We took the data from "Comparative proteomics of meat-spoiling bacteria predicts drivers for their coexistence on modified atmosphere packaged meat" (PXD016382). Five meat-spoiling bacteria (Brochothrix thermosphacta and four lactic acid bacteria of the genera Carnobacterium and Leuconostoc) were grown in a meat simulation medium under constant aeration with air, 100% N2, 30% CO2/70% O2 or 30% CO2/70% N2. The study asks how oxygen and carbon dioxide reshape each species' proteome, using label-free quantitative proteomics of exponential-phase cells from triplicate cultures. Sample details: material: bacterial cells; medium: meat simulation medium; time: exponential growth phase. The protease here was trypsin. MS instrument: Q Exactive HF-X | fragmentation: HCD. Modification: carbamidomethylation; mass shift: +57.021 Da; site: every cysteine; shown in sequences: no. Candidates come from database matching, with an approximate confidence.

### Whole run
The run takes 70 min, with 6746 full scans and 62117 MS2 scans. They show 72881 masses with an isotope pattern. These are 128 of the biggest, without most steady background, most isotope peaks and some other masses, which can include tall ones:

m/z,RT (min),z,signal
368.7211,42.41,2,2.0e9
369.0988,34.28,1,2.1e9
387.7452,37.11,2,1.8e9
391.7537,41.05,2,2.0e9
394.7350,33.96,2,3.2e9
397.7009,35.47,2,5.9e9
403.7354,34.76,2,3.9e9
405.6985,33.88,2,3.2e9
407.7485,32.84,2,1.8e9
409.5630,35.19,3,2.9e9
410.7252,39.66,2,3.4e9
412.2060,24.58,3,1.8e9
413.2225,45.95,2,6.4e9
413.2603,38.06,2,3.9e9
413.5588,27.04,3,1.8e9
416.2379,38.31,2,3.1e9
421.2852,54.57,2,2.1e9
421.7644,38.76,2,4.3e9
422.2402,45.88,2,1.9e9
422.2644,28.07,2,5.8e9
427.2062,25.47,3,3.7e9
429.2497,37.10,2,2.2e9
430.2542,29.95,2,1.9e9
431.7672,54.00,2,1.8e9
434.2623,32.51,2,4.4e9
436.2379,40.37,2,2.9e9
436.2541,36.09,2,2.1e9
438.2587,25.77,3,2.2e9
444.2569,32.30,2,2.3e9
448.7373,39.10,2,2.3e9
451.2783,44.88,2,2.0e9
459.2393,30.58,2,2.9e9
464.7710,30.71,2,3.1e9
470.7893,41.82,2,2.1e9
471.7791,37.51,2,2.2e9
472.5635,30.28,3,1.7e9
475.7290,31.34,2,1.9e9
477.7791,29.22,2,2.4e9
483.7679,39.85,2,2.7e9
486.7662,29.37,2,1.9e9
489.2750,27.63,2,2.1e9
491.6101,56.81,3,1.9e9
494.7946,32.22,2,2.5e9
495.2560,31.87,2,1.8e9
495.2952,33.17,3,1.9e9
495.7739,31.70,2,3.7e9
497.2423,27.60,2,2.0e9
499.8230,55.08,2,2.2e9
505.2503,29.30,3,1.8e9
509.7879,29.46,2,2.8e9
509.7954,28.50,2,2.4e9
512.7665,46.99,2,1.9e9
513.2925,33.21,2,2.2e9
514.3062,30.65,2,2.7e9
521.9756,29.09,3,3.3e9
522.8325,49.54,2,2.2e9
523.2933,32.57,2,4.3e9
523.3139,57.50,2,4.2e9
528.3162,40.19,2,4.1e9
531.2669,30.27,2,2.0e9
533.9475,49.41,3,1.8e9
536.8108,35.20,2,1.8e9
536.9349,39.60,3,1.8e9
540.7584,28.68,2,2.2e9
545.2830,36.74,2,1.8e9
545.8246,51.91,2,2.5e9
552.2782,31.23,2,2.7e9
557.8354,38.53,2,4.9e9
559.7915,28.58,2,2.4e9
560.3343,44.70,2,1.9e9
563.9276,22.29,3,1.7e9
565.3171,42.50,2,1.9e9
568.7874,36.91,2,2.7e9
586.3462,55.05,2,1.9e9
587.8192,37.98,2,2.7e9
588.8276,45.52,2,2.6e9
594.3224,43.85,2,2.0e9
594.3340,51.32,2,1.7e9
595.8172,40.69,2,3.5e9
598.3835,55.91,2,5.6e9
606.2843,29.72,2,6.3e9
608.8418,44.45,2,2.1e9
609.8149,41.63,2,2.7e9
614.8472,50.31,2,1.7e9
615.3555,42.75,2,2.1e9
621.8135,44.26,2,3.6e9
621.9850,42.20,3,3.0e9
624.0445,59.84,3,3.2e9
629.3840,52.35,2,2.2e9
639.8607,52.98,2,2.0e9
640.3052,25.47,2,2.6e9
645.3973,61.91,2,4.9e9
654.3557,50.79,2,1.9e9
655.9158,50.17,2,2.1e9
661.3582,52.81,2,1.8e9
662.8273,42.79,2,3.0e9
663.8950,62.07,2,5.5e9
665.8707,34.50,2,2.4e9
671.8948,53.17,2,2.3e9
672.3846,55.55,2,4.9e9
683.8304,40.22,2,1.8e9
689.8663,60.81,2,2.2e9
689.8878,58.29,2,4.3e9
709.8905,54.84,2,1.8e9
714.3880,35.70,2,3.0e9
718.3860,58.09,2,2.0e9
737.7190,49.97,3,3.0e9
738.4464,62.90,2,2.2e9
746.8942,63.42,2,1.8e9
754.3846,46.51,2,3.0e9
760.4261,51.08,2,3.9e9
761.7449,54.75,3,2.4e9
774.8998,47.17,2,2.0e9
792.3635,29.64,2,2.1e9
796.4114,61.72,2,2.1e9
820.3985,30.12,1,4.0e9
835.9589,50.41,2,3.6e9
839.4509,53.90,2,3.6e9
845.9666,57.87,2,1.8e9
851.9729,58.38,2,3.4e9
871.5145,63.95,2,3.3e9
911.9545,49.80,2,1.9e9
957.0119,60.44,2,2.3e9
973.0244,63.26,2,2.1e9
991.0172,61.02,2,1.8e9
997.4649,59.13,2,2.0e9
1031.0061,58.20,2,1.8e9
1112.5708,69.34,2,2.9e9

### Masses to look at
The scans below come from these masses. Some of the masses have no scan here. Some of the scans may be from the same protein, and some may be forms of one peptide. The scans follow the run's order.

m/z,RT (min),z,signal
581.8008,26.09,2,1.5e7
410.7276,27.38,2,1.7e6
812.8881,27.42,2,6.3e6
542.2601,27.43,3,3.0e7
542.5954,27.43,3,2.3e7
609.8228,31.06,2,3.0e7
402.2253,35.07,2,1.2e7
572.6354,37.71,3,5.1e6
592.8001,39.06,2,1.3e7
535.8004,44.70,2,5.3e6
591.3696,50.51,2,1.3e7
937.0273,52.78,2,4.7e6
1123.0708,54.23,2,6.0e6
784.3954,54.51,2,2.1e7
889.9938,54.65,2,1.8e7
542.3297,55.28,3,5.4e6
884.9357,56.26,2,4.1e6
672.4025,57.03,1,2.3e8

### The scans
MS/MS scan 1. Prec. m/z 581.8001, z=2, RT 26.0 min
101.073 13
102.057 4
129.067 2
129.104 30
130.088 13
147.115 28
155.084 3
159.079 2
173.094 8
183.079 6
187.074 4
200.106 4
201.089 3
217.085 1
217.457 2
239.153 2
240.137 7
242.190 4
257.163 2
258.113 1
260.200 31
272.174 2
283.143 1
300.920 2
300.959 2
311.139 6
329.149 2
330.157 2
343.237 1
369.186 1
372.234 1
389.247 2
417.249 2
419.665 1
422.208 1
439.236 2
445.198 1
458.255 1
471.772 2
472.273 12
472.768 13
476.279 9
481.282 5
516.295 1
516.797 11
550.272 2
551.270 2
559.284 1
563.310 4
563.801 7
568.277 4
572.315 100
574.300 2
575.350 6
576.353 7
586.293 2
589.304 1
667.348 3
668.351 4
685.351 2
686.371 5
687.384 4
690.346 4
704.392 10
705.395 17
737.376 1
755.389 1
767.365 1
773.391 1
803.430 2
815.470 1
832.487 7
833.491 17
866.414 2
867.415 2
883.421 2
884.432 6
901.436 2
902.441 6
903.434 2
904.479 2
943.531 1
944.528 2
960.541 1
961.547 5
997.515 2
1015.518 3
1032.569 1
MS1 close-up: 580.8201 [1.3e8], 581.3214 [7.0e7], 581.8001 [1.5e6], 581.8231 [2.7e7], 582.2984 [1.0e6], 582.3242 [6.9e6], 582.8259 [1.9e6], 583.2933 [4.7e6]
Peak identities: y1 147.115 | y5 589.304 | y6 690.346 | y7 803.430 | y8 904.479 | b2 187.074 | b3 258.113 | y1-H2O 129.104 | y1-NH3 130.088 | a2 159.079 | imm Q 101.073 | imm E 102.057
Top candidate: GEATLTENQAK as its M+1 isotope
ID confidence: 80%
Other possibilities: another sequence or form (confidence 20%)
Source protein: ABC transporter permease (CKN69_01445, A0A7Z8G6W0), if the peptide is right

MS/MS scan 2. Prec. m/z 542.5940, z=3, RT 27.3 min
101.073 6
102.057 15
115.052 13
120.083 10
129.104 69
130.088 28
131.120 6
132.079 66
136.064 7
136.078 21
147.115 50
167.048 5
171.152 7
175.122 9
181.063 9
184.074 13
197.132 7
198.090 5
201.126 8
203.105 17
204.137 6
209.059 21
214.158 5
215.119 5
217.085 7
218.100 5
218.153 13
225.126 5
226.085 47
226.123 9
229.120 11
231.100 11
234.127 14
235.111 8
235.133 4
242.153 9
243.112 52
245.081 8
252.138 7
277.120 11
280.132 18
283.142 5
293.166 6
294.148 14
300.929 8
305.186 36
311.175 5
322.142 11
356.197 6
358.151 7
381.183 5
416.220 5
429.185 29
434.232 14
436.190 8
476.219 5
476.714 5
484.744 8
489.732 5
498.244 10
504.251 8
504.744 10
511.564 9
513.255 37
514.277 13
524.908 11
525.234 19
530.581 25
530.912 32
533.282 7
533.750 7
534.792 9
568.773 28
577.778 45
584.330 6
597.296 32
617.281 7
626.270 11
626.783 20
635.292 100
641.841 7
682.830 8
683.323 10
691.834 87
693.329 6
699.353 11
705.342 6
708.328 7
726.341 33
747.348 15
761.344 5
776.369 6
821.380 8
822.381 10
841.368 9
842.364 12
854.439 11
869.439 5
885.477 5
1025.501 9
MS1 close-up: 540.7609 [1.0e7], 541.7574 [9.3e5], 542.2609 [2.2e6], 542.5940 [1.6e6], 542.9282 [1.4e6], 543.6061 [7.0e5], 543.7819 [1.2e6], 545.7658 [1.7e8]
Peak identities: y1 147.115 | y2 218.153 | y3 305.186 | y4 434.232 | y5 597.296 | y6 726.341 | y7 854.439 | y8²⁺ 484.744 | y9 1025.501 | y9²⁺ 513.255 | y10²⁺ 577.778 | y11²⁺ 635.292 | y12²⁺ 691.834 | b2 243.112 | b3 356.197 | y1-H2O 129.104 | y1-NH3 130.088 | y2-NH3 201.126 | y4-H2O 416.220 | y6-H2O 708.328 | y9-H2O²⁺ 504.251 | y9-NH3²⁺ 504.744 | y10-H2O²⁺ 568.773 | y11-NH3²⁺ 626.783 | y12-H2O²⁺ 682.830 | y12-NH3²⁺ 683.323 | y13-NH3²⁺ 747.348 | b2-NH3 226.085 | a2 215.119 | int. QL-CO 214.158 | int. ES 217.085 | int. LD 229.120 | int. QL 242.153 | int. DE 245.081 | imm Q 101.073 | imm E 102.057 | imm Y 136.078
Top candidate: NQLDEGNKEYESAK as its M+1 isotope
ID confidence: 99%
Source protein: ABC transporter permease (CKN69_01445, A0A7Z8G6W0)

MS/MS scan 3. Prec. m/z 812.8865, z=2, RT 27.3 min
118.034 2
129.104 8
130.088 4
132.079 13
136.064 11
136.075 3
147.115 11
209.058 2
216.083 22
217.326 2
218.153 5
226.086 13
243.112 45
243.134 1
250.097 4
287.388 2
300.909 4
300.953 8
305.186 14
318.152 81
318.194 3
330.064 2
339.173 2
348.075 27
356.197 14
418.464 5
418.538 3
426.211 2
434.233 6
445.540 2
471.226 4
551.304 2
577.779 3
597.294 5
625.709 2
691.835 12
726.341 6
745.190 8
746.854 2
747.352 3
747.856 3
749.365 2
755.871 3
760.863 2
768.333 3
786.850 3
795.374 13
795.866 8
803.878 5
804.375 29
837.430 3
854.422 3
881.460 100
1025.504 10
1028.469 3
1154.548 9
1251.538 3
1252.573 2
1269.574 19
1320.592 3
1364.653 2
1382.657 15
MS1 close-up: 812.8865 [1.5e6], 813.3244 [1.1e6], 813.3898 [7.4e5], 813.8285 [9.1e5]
Peak identities: y1 147.115 | y2 218.153 | y3 305.186 | y4 434.233 | y5 597.294 | y6 726.341 | y9 1025.504 | y10 1154.548 | y10²⁺ 577.779 | y11 1269.574 | y12 1382.657 | y12²⁺ 691.835 | y13²⁺ 755.871 | b2 243.112 | b3 356.197 | b4 471.226 | b9 1028.469 | b11 1320.592 | y1-H2O 129.104 | y1-NH3 130.088 | y12-H2O 1364.653 | y13-H2O²⁺ 746.854 | y13-NH3²⁺ 747.352 | b2-NH3 226.086 | b3-NH3 339.173 | precursor-H2O²⁺ 803.878 | precursor-NH3²⁺ 804.375 | imm Y 136.075 | y13-NH3²⁺ iso1 747.856
Top candidate: NQLDEGNKEYESAK
ID confidence: 99%
Source protein: ABC transporter permease (CKN69_01445, A0A7Z8G6W0)

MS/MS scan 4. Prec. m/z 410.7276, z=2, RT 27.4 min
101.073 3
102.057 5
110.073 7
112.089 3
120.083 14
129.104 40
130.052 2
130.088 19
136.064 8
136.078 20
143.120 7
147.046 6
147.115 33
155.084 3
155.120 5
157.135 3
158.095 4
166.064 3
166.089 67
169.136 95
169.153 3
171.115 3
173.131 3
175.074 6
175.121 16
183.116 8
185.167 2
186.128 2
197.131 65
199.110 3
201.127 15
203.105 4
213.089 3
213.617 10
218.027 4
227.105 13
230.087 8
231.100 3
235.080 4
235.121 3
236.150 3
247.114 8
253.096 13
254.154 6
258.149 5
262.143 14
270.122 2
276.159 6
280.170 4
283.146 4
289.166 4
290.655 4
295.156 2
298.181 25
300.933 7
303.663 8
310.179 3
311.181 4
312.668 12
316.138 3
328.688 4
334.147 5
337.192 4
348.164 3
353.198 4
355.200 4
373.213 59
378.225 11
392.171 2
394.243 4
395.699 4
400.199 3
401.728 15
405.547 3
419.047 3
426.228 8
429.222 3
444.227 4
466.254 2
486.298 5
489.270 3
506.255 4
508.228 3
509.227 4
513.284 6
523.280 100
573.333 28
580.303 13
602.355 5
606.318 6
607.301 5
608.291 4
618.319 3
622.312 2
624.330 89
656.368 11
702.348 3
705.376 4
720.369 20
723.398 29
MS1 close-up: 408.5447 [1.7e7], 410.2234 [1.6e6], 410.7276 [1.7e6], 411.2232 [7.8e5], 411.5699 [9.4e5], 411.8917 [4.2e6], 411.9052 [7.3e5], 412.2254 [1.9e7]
Peak identities: y1 147.115 | y2 276.159 | y3 373.213 | y4 486.298 | y5 573.333 | y6 720.369 | b2 247.114 | b3 334.147 | y1-H2O 129.104 | y1-NH3 130.088 | y2-H2O 258.149 | y3-H2O 355.200 | y6-CH4SO 656.368 | b2-CH4SO 183.116 | b3-H2O 316.138 | b4-H2O 429.222 | precursor-CH4SO²⁺ 378.225 | imm E 102.057
Top candidate: VM[Oxidation]SLPEK as its M+1 isotope
ID confidence: 99%
Source protein: ABC transporter permease (CKN69_01445, A0A7Z8G6W0)

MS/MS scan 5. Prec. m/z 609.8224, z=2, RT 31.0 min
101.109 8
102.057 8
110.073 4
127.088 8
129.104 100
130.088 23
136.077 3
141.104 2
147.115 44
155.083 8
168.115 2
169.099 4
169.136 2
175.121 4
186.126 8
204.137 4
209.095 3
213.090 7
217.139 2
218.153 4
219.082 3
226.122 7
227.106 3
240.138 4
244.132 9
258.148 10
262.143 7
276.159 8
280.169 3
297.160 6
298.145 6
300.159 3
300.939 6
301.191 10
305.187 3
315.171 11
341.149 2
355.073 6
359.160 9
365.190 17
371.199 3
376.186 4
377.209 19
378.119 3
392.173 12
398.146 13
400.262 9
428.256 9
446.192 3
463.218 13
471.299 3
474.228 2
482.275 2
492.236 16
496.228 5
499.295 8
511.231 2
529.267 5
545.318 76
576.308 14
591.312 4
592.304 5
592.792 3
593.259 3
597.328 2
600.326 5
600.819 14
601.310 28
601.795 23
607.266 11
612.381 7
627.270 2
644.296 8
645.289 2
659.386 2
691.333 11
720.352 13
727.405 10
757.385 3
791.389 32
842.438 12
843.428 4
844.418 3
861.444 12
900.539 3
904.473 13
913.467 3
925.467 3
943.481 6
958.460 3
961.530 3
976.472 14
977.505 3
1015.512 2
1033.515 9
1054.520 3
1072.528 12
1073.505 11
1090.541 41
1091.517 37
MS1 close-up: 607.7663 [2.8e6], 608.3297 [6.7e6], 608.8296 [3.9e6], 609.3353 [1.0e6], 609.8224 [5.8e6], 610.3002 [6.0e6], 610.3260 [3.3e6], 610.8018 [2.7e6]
Peak identities: y1 147.115 | y2 276.159 | y3 377.209 | y4 492.236 | y5 607.266 | y6 720.352 | y7 791.389 | y8 904.473 | y9 1033.515 | y10 1090.541 | b2 186.126 | b3 315.171 | b4 428.256 | b5 499.295 | b6 612.381 | b7 727.405 | b8 842.438 | b9 943.481 | b10 1072.528 | y1-H2O 129.104 | y1-NH3 130.088 | y2-H2O 258.148 | y4-H2O 474.228 | y9-H2O 1015.512 | y10-NH3 1073.505 | b2-H2O 168.115 | b2-NH3 169.099 | b3-H2O 297.160 | b3-NH3 298.145 | b9-H2O 925.467 | b10-H2O 1054.520 | a1 101.109 | a4 400.262 | a5 471.299 | precursor-H2O²⁺ 600.819 | precursor-NH3²⁺ 601.310 | int. GEI 300.159 | int. GEIA 371.199 | imm E 102.057
Top candidate: KGEIALDDTEK
ID confidence: 99%
Source protein: ABC transporter permease (CKN69_01445, A0A7Z8G6W0)

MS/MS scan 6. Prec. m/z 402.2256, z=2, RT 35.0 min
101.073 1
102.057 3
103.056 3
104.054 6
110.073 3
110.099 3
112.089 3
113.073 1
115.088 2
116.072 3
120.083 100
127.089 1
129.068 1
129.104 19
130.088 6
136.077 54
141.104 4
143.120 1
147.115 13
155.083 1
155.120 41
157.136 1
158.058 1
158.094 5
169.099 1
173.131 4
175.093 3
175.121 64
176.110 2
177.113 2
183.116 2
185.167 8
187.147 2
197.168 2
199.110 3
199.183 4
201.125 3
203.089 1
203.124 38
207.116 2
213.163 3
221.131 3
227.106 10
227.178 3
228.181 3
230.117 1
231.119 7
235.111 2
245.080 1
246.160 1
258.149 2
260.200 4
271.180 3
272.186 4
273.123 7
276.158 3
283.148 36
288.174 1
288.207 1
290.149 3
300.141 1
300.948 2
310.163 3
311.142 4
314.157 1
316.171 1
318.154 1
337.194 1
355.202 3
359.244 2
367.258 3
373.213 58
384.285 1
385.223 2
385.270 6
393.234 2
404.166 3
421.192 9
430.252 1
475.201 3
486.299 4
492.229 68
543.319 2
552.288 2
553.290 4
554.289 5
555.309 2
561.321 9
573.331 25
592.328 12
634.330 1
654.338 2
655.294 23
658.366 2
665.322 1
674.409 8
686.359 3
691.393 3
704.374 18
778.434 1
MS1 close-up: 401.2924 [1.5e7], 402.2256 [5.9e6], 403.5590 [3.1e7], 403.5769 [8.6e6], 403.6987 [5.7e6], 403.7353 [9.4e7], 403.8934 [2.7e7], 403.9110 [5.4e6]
Peak identities: y1 147.115 | y2 276.158 | y3 373.213 | y4 486.299 | y5 573.331 | y6 704.374 | b2 231.119 | b3 318.154 | y1-H2O 129.104 | y1-NH3 130.088 | y2-H2O 258.149 | y3-H2O 355.202 | y6-H2O 686.359 | b3-H2O 300.141 | a2 203.124 | imm E 102.057 | imm M 104.054
Top candidate: VMSLPEK
ID confidence: 99%
Source protein: ABC transporter permease (CKN69_01445, A0A7Z8G6W0)

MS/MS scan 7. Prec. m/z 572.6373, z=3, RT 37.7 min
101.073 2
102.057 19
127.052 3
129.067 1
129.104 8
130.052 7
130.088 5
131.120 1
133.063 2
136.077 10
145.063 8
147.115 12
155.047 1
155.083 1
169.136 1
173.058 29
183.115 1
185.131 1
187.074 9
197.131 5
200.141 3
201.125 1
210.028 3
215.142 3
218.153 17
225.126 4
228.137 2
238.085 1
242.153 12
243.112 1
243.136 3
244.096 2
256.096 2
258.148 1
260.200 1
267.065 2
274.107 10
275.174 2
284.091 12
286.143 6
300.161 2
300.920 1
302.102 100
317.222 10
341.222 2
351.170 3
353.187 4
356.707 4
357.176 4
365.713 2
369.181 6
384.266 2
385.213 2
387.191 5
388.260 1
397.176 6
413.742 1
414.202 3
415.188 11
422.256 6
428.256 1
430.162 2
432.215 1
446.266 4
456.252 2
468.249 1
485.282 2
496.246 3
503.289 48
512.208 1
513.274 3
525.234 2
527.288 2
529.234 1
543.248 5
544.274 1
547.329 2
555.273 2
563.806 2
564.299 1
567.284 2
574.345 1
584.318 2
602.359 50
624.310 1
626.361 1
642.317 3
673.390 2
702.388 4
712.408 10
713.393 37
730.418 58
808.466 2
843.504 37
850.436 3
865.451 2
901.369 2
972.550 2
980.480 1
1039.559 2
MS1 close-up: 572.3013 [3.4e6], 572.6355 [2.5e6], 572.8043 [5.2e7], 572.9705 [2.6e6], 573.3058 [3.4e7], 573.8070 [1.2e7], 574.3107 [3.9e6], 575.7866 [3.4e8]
Peak identities: y1 147.115 | y2 218.153 | y6 702.388 | y7 865.451 | y8 980.480 | b4 384.266 | b5 547.329 | b8 850.436 | y1-H2O 129.104 | y1-NH3 130.088 | y2-H2O 200.141 | y2-NH3 201.125 | imm Q 101.073 | imm E 102.057 | imm Y 136.077
Top candidate: KLAAYSTDYENQIAK as its M+1 isotope
ID confidence: 80%
Other possibilities: another sequence or form (confidence 20%)
Source protein: ABC transporter permease (CKN69_01445, A0A7Z8G6W0), if the peptide is right

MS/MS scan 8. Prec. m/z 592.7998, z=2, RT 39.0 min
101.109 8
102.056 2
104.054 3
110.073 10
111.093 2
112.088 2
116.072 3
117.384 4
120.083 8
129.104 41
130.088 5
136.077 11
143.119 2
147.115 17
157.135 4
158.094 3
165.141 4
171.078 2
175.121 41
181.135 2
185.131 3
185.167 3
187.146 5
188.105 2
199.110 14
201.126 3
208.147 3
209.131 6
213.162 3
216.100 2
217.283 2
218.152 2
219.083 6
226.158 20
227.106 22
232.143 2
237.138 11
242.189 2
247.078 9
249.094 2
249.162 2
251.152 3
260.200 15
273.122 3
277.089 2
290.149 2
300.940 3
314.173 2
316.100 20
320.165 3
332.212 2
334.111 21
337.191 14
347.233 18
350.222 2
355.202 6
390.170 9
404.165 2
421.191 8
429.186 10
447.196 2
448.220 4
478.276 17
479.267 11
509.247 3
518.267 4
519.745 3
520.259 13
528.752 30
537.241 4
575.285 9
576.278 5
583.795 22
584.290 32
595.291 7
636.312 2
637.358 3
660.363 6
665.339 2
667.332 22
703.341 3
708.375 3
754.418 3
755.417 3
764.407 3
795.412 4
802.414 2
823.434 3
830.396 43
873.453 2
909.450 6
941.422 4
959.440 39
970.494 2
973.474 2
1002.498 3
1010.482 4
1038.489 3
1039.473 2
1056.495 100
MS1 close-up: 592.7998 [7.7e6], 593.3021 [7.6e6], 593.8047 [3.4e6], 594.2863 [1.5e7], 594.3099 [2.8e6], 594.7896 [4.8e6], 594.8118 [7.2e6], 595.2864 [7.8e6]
Peak identities: y1 175.121 | y2 290.149 | y3 421.191 | y4 520.259 | y5 667.332 | y6 830.396 | y7 959.440 | y8 1056.495 | y8²⁺ 528.752 | b2 226.158 | b3 355.202 | b4 518.267 | b5 665.339 | b6 764.407 | b8 1010.482 | y1-NH3 158.094 | y2-NH3 273.122 | y3-NH3 404.165 | y7-H2O 941.422 | y8-H2O 1038.489 | y8-NH3 1039.473 | y8-H2O²⁺ 519.745 | b2-H2O 208.147 | b2-NH3 209.131 | b3-H2O 337.191 | a1 101.109 | precursor-H2O²⁺ 583.795 | precursor-NH3²⁺ 584.290 | int. PE-CO 199.110 | int. MD-CO 219.083 | int. PE 227.106 | int. MD 247.078 | int. PEY 390.170 | int. PEYF 537.241 | int. PEYFV 636.312 | imm E 102.056 | imm M 104.054 | imm R-NH3 112.088 | imm F 120.083 | imm Y 136.077
Top candidate: KPEYFVMDR
ID confidence: 99%
Source protein: ABC transporter permease (CKN69_01445, A0A7Z8G6W0)

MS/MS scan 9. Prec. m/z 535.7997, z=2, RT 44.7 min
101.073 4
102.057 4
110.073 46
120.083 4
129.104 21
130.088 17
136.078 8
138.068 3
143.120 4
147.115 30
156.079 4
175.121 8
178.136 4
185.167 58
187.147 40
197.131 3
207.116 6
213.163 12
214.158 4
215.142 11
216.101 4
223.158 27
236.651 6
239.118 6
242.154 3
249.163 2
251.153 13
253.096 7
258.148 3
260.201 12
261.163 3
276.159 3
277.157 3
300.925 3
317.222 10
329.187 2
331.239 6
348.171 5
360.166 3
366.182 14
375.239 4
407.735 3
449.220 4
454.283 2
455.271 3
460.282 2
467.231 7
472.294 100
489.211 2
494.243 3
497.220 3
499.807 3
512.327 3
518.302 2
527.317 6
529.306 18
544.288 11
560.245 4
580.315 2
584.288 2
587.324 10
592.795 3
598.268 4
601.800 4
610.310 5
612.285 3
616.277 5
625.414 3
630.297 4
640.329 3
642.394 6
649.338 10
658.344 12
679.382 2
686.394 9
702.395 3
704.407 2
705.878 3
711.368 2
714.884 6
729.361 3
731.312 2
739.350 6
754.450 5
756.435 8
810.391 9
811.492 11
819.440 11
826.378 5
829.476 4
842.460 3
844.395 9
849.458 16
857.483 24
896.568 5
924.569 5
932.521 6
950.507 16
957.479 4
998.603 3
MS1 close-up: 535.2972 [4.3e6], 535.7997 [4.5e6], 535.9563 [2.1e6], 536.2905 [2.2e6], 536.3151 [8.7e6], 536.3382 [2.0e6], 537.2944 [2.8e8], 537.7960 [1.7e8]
Peak identities: y1 147.115 | y2 260.201 | y3 331.239 | y4 460.282 | y6 704.407 | y7 819.440 | y8 932.521 | b2 251.153 | b3 366.182 | b4 497.220 | b5 610.310 | b6 739.350 | b7 810.391 | y1-H2O 129.104 | y1-NH3 130.088 | y6-H2O 686.394 | b3-H2O 348.171 | a2 223.158 | int. IDM 360.166 | int. DMIE 489.211 | imm E 102.057 | imm H 110.073
Top candidate: HIDMIEALK as its M+1 isotope
ID confidence: 99%
Source protein: a variant or close relative of ABC transporter permease (CKN69_01445, A0A7Z8G6W0)

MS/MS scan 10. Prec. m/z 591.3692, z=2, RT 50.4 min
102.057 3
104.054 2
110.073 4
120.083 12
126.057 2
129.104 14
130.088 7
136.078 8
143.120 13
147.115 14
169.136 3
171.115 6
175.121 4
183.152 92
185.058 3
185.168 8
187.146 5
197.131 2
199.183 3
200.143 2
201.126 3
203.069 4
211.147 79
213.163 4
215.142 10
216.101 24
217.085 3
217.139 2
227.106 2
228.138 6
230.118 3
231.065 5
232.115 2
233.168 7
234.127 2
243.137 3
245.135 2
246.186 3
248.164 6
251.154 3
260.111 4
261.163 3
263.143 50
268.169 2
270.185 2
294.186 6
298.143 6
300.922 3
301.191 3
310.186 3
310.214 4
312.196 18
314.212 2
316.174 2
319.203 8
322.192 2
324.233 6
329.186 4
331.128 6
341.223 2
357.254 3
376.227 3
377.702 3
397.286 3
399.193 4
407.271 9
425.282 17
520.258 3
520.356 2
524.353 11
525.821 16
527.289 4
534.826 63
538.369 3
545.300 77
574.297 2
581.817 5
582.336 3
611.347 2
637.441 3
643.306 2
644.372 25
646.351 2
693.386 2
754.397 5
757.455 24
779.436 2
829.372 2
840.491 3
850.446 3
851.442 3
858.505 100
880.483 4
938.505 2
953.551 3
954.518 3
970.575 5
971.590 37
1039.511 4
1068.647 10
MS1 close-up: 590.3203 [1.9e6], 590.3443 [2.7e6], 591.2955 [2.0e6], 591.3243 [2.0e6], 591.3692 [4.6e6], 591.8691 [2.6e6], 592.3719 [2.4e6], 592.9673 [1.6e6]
Peak identities: y1 147.115 | y2 248.164 | y3 319.203 | y5 545.300 | y6 644.372 | y7 757.455 | y8 858.505 | y9 971.590 | y10 1068.647 | y10²⁺ 534.826 | b2 211.147 | b3 324.233 | b4 425.282 | b5 538.369 | b6 637.441 | y1-H2O 129.104 | y1-NH3 130.088 | y3-H2O 301.191 | y5-H2O 527.289 | y8-H2O 840.491 | y10-H2O²⁺ 525.821 | b4-H2O 407.271 | b5-H2O 520.356 | a2 183.152 | a4 397.286 | int. VP-CO 169.136 | int. LV-CO 185.168 | int. IT-CO 187.146 | int. VP 197.131 | int. LV 213.163 | int. IT 215.142 | int. PE 227.106 | int. PIT-H2O 294.186 | int. PEA 298.143 | int. LVP 310.214 | int. PIT 312.196 | int. TLV 314.212 | int. PEAT 399.193 | int. PITLV 524.353 | imm E 102.057
Top candidate: IPITLVPEATK
ID confidence: 99%
Source protein: ABC transporter permease (CKN69_01445, A0A7Z8G6W0)

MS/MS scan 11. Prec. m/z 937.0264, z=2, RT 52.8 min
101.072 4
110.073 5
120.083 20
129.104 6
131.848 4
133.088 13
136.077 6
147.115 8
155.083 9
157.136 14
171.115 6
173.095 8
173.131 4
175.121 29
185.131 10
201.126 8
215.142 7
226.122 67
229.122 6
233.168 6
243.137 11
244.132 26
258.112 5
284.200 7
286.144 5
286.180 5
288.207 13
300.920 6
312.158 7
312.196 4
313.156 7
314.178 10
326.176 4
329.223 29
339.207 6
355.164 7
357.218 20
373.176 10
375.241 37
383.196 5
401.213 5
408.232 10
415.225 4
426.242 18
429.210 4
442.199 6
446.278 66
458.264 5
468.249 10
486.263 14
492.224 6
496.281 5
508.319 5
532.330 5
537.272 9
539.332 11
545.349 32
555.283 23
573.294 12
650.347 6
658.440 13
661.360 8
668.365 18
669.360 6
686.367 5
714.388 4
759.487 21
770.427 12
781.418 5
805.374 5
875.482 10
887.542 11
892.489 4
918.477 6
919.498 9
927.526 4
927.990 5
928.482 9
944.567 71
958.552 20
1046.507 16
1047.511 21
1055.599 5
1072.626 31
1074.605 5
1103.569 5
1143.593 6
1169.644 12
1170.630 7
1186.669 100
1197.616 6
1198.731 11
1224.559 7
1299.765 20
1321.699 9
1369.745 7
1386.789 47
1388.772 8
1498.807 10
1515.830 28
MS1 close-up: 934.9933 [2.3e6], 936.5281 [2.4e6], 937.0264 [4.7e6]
Peak identities: y1 175.121 | y2 288.207 | y3 375.241 | y4 446.278 | y5 545.349 | y6 658.440 | y7 759.487 | y8 887.542 | y9 944.567 | y10 1072.626 | y11 1186.669 | y12 1299.765 | y13 1386.789 | y14 1515.830 | b2 173.095 | b3 244.132 | b4 357.218 | b5 486.263 | b6 573.294 | b9 928.482 | y10-NH3 1055.599 | y11-NH3 1169.644 | y14-NH3 1498.807 | y17-NH3²⁺ 892.489 | b2-H2O 155.083 | b3-H2O 226.122 | b4-H2O 339.207 | b5-H2O 468.249 | b6-H2O 555.283 | b7-H2O 668.365 | a4 329.223 | a5 458.264 | precursor-H2O²⁺ 927.526 | int. AI-CO 157.136 | int. VA 171.115 | int. SI-CO 173.131 | int. AI 185.131 | int. SI 201.126 | int. TL 215.142 | int. IE 243.137 | int. LVA 284.200 | int. TAI 286.180 | int. AIE 314.178 | int. TAIE 415.225 | imm Q 101.072
Top candidate: ATAIESINQGQTLVASIR as its M+1 isotope
ID confidence: 99%
Source protein: ABC transporter permease (CKN69_01445, A0A7Z8G6W0)

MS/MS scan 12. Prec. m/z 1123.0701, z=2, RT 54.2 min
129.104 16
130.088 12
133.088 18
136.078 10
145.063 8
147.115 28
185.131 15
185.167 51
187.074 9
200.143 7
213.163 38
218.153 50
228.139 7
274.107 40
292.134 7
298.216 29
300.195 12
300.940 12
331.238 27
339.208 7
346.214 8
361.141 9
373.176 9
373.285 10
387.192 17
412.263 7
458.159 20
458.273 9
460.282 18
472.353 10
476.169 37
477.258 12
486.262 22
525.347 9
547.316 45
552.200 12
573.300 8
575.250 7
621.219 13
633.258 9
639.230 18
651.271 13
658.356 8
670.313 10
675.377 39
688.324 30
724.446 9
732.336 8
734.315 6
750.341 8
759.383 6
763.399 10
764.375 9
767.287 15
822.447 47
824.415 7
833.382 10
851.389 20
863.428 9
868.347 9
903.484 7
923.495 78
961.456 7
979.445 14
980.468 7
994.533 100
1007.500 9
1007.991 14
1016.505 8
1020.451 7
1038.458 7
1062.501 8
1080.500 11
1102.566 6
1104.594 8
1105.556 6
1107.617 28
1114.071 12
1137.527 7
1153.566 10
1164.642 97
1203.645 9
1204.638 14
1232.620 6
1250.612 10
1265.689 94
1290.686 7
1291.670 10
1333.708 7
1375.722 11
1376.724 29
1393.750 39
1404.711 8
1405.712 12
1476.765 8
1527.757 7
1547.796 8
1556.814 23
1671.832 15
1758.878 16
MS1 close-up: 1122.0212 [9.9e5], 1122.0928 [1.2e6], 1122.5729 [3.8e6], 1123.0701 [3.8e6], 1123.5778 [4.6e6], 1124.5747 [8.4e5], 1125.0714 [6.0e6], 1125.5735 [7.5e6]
Peak identities: y1 147.115 | y2 218.153 | y3 331.238 | y4 460.282 | y5 547.316 | y6 675.377 | y7 822.447 | y8 923.495 | y9 994.533 | y10 1107.617 | y11 1164.642 | y12 1265.689 | y13 1393.750 | y14 1556.814 | y15 1671.832 | y16 1758.878 | b2 213.163 | b3 300.195 | b5 486.262 | b6 573.300 | b7 688.324 | b8 851.389 | b9 979.445 | b10 1080.500 | b11 1137.527 | b12 1250.612 | y1-H2O 129.104 | y1-NH3 130.088 | y2-H2O 200.143 | y13-NH3 1376.724 | b4-H2O 339.208 | b7-H2O 670.313 | b8-H2O 833.382 | a2 185.167 | int. SG 145.063 | int. LA 185.131 | int. GE 187.074 | int. SGE 274.107 | int. YQ 292.134 | int. SGES 361.141 | int. VSGE 373.176 | imm Y 136.078
Top candidate: LVSGESDYQTGLATFQSEIAK as its M+1 isotope
ID confidence: 99%
Source protein: ABC transporter permease (CKN69_01445, A0A7Z8G6W0)

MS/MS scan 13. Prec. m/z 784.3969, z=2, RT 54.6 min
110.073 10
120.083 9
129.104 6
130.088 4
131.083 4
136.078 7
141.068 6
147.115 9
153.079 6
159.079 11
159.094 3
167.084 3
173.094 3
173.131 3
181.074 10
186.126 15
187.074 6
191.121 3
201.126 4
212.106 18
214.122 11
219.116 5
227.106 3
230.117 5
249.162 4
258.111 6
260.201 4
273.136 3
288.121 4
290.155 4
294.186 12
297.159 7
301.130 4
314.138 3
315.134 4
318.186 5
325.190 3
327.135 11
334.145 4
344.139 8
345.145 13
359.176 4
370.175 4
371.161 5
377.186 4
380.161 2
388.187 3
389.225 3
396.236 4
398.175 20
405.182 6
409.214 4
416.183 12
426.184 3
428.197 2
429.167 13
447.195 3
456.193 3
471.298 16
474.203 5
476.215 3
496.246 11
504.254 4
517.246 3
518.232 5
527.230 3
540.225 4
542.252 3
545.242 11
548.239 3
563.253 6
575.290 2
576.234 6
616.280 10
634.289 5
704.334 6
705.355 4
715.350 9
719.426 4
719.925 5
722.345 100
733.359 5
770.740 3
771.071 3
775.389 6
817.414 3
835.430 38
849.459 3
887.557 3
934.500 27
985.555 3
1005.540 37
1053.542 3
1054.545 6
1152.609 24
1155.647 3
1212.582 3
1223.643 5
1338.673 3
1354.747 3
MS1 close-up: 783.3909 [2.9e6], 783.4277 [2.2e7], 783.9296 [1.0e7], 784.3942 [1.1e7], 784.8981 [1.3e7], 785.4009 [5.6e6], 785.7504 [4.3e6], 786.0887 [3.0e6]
Peak identities: y1 147.115 | y2 294.186 | y3 409.214 | y4 496.246 | y6 722.345 | y7 835.430 | y8 934.500 | y9 1005.540 | y10 1152.609 | y11 1223.643 | y12 1338.673 | y13²⁺ 705.355 | b2 159.079 | b3 230.117 | b4 345.145 | b5 416.183 | b6 563.253 | b7 634.289 | b8 733.359 | y1-H2O 129.104 | y1-NH3 130.088 | y6-H2O 704.334 | y7-H2O 817.414 | b2-H2O 141.068 | b3-H2O 212.106 | b4-H2O 327.135 | b5-H2O 398.175 | b6-H2O 545.242 | b7-H2O 616.280 | b8-H2O 715.350 | a2 131.083 | a5 388.187 | precursor-H2O²⁺ 775.389 | int. TA 173.094 | int. AD 187.074 | int. AF-CO 191.121 | int. AF 219.116 | int. PE 227.106 | int. ADA 258.111 | int. TAD 288.121 | int. AFA 290.155 | int. PES 314.138 | int. FAV 318.186 | int. DAF 334.145 | int. AFAV 389.225 | int. ADAF 405.182 | int. PESD 429.167 | int. PESDF 576.234 | imm F 120.083
Top candidate: GTADAFAVIPESDFK
ID confidence: 99%
Source protein: ABC transporter permease (CKN69_01445, A0A7Z8G6W0)

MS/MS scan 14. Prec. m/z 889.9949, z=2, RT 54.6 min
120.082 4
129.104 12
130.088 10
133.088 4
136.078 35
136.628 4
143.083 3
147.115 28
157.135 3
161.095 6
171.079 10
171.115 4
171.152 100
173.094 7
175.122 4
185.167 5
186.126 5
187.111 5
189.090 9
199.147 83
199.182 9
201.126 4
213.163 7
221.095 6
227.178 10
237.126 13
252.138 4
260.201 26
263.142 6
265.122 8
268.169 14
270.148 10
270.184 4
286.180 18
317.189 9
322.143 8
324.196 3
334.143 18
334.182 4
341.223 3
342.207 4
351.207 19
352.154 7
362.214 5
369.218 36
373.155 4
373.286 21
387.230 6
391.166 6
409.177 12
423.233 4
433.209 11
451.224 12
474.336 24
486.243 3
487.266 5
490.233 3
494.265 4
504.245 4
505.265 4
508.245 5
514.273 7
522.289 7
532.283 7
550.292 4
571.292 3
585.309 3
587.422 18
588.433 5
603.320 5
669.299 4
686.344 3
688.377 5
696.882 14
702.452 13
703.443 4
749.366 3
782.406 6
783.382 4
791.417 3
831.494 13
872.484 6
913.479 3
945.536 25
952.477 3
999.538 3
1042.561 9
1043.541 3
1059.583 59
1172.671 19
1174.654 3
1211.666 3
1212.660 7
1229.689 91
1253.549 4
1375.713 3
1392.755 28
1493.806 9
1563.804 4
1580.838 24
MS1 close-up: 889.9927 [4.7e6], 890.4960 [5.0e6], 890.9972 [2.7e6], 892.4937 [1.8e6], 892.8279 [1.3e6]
Peak identities: y1 147.115 | y2 260.201 | y3 373.286 | y4 474.336 | y5 587.422 | y6 702.452 | y7 831.494 | y8 945.536 | y9 1059.583 | y10 1172.671 | y11 1229.689 | y12 1392.755 | y12²⁺ 696.882 | y13 1493.806 | y14 1580.838 | b2 199.147 | b3 286.180 | b4 387.230 | b5 550.292 | y1-H2O 129.104 | y1-NH3 130.088 | y9-NH3 1042.561 | y11-NH3 1212.660 | y14-NH3 1563.804 | y14-NH3²⁺ 782.406 | b3-H2O 268.169 | b4-H2O 369.218 | b5-H2O 532.283 | a2 171.152 | int. ST-CO 161.095 | int. ST-H2O 171.079 | int. GL 171.115 | int. VS 187.111 | int. ST 189.090 | int. LL-CO 199.182 | int. YG 221.095 | int. LL 227.178 | int. TY-CO 237.126 | int. TY 265.122 | int. TYG 322.143 | int. STY-H2O 334.143 | int. YGL 334.182 | int. STY 352.154 | int. STYG 409.177 | int. VSTY 451.224 | imm Y 136.078
Top candidate: VVSTYGLNNEDLTLLK
ID confidence: 99%
Source protein: ABC transporter permease (CKN69_01445, A0A7Z8G6W0)

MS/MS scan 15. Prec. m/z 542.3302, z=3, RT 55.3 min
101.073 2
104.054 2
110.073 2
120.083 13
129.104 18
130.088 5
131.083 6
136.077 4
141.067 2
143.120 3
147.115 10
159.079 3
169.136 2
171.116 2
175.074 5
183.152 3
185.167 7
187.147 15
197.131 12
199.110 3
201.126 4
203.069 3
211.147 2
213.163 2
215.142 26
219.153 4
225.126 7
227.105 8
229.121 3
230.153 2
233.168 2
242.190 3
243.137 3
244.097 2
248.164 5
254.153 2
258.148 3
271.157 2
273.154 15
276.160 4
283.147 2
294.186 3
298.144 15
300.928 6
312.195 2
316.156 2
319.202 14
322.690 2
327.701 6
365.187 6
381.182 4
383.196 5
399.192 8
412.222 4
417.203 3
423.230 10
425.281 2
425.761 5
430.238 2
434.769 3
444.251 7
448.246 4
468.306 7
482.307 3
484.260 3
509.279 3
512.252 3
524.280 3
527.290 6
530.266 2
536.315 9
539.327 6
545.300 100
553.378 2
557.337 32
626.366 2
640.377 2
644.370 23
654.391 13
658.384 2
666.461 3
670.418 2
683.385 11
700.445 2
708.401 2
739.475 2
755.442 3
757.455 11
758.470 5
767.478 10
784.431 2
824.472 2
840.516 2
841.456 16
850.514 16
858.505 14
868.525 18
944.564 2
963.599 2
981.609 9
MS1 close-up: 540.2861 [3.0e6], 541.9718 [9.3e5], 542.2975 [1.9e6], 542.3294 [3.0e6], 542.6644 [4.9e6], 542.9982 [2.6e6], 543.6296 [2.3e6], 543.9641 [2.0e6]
Compared with scan 10, the neutral mass is about 443.24 Da heavier. The peaks in common include that scan's y1, y2, y3, y5, y6, y7 and y8. Moved by the same mass: scan 10's b2 to 654.391 (b6 here), b3 to 767.478 (b7 here), b4 to 868.525 (b8 here), b5 to 981.609 (b9 here).
Peak identities: y1 147.115 | y2 248.164 | y3 319.202 | y4 448.246 | y5 545.300 | y5²⁺ 273.154 | y6 644.370 | y6²⁺ 322.690 | y7 757.455 | y8 858.505 | b2 203.069 | b3 316.156 | b4 444.251 | b5 557.337 | b6 654.391 | b6²⁺ 327.701 | b7 767.478 | b8 868.525 | b8²⁺ 434.769 | b9 981.609 | y1-H2O 129.104 | y1-NH3 130.088 | y2-H2O 230.153 | y4-H2O 430.238 | y5-H2O 527.290 | b3-H2O 298.144 | b5-H2O 539.327 | b8-H2O 850.514 | b8-H2O²⁺ 425.761 | b9-H2O 963.599 | b9-H2O²⁺ 482.307 | a2 175.074 | int. VP-CO 169.136 | int. IP-CO 183.152 | int. LV-CO 185.167 | int. IT-CO 187.147 | int. VP 197.131 | int. PE-CO 199.110 | int. SL 201.126 | int. IP 211.147 | int. LV 213.163 | int. IT 215.142 | int. PE 227.105 | int. LK 242.190 | int. PIT-H2O 294.186 | int. PIT 312.195 | int. PEAT 399.192 | int. IPIT 425.281
Top candidate: DSLKIPITLVPEATK
ID confidence: 99%
Source protein: ABC transporter permease (CKN69_01445, A0A7Z8G6W0)
Likely co-fragmented peptide: ELGTFLFEK (2+), giving b2 243.137 | y2 276.160 | y3 423.230 | y4 536.315 | y5 683.385 | y6 784.431 | y7 841.456

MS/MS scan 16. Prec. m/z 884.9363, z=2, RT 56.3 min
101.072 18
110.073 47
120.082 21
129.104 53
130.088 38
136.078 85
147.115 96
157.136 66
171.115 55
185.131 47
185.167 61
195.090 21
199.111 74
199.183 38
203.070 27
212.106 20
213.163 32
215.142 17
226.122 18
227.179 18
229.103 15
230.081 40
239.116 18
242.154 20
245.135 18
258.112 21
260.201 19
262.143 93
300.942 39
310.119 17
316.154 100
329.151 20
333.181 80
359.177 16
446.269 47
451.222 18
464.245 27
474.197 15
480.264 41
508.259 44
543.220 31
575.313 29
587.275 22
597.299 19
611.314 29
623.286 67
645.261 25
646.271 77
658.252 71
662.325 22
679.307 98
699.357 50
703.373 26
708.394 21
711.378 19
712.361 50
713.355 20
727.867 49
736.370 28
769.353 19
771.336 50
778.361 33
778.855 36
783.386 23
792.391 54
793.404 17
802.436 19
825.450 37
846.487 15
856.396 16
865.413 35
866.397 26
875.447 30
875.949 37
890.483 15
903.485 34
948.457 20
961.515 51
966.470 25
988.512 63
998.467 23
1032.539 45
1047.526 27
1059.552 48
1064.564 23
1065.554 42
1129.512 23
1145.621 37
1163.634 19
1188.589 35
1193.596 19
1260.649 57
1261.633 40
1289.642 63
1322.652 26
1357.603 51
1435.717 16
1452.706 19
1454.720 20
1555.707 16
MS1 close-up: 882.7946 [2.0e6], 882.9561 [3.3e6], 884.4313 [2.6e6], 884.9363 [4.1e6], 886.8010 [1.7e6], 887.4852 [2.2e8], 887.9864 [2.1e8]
Peak identities: y1 147.115 | y4 464.245 | y5 611.314 | y6 712.361 | y7 825.450 | y8 988.512 | y9 1059.552 | y10 1188.589 | y11 1289.642 | y12 1452.706 | b2 203.070 | b3 316.154 | y1-H2O 129.104 | y1-NH3 130.088 | imm F 120.082 | imm Y 136.078
Top candidate: SDLYTEAYLTFDTTK as its M+1 isotope
ID confidence: 99%
Source protein: ABC transporter permease (CKN69_01445, A0A7Z8G6W0)

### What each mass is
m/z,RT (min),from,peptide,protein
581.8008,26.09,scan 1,GEATLTENQAK as its M+1 isotope (uncertain),"ABC transporter permease (A0A7Z8G6W0), if the peptide is right"
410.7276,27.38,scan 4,VM[Oxidation]SLPEK as its M+1 isotope,ABC transporter permease (A0A7Z8G6W0)
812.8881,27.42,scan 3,NQLDEGNKEYESAK,ABC transporter permease (A0A7Z8G6W0)
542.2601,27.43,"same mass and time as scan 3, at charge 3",NQLDEGNKEYESAK,ABC transporter permease (A0A7Z8G6W0)
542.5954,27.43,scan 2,NQLDEGNKEYESAK as its M+1 isotope,ABC transporter permease (A0A7Z8G6W0)
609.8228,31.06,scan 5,KGEIALDDTEK,ABC transporter permease (A0A7Z8G6W0)
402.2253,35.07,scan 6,VMSLPEK,ABC transporter permease (A0A7Z8G6W0)
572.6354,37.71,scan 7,KLAAYSTDYENQIAK as its M+1 isotope (uncertain),"ABC transporter permease (A0A7Z8G6W0), if the peptide is right"
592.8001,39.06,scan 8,KPEYFVMDR,ABC transporter permease (A0A7Z8G6W0)
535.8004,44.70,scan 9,HIDMIEALK as its M+1 isotope,a variant or close relative of ABC transporter permease (A0A7Z8G6W0)
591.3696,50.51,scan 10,IPITLVPEATK,ABC transporter permease (A0A7Z8G6W0)
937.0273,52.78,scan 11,ATAIESINQGQTLVASIR as its M+1 isotope,ABC transporter permease (A0A7Z8G6W0)
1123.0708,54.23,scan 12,LVSGESDYQTGLATFQSEIAK as its M+1 isotope,ABC transporter permease (A0A7Z8G6W0)
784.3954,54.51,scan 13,GTADAFAVIPESDFK,ABC transporter permease (A0A7Z8G6W0)
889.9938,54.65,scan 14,VVSTYGLNNEDLTLLK,ABC transporter permease (A0A7Z8G6W0)
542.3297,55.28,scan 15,DSLKIPITLVPEATK,ABC transporter permease (A0A7Z8G6W0)
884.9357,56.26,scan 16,SDLYTEAYLTFDTTK as its M+1 isotope,ABC transporter permease (A0A7Z8G6W0)
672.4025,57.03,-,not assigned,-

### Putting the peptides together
- Scans 2, 3, 4, 5, 6, 8, 9, 10, 11, 12, 13, 14, 15 and 16: 12 peptides of ABC transporter permease (CKN69_01445, A0A7Z8G6W0) or of its close relatives. Scans 1 and 7 may belong here too.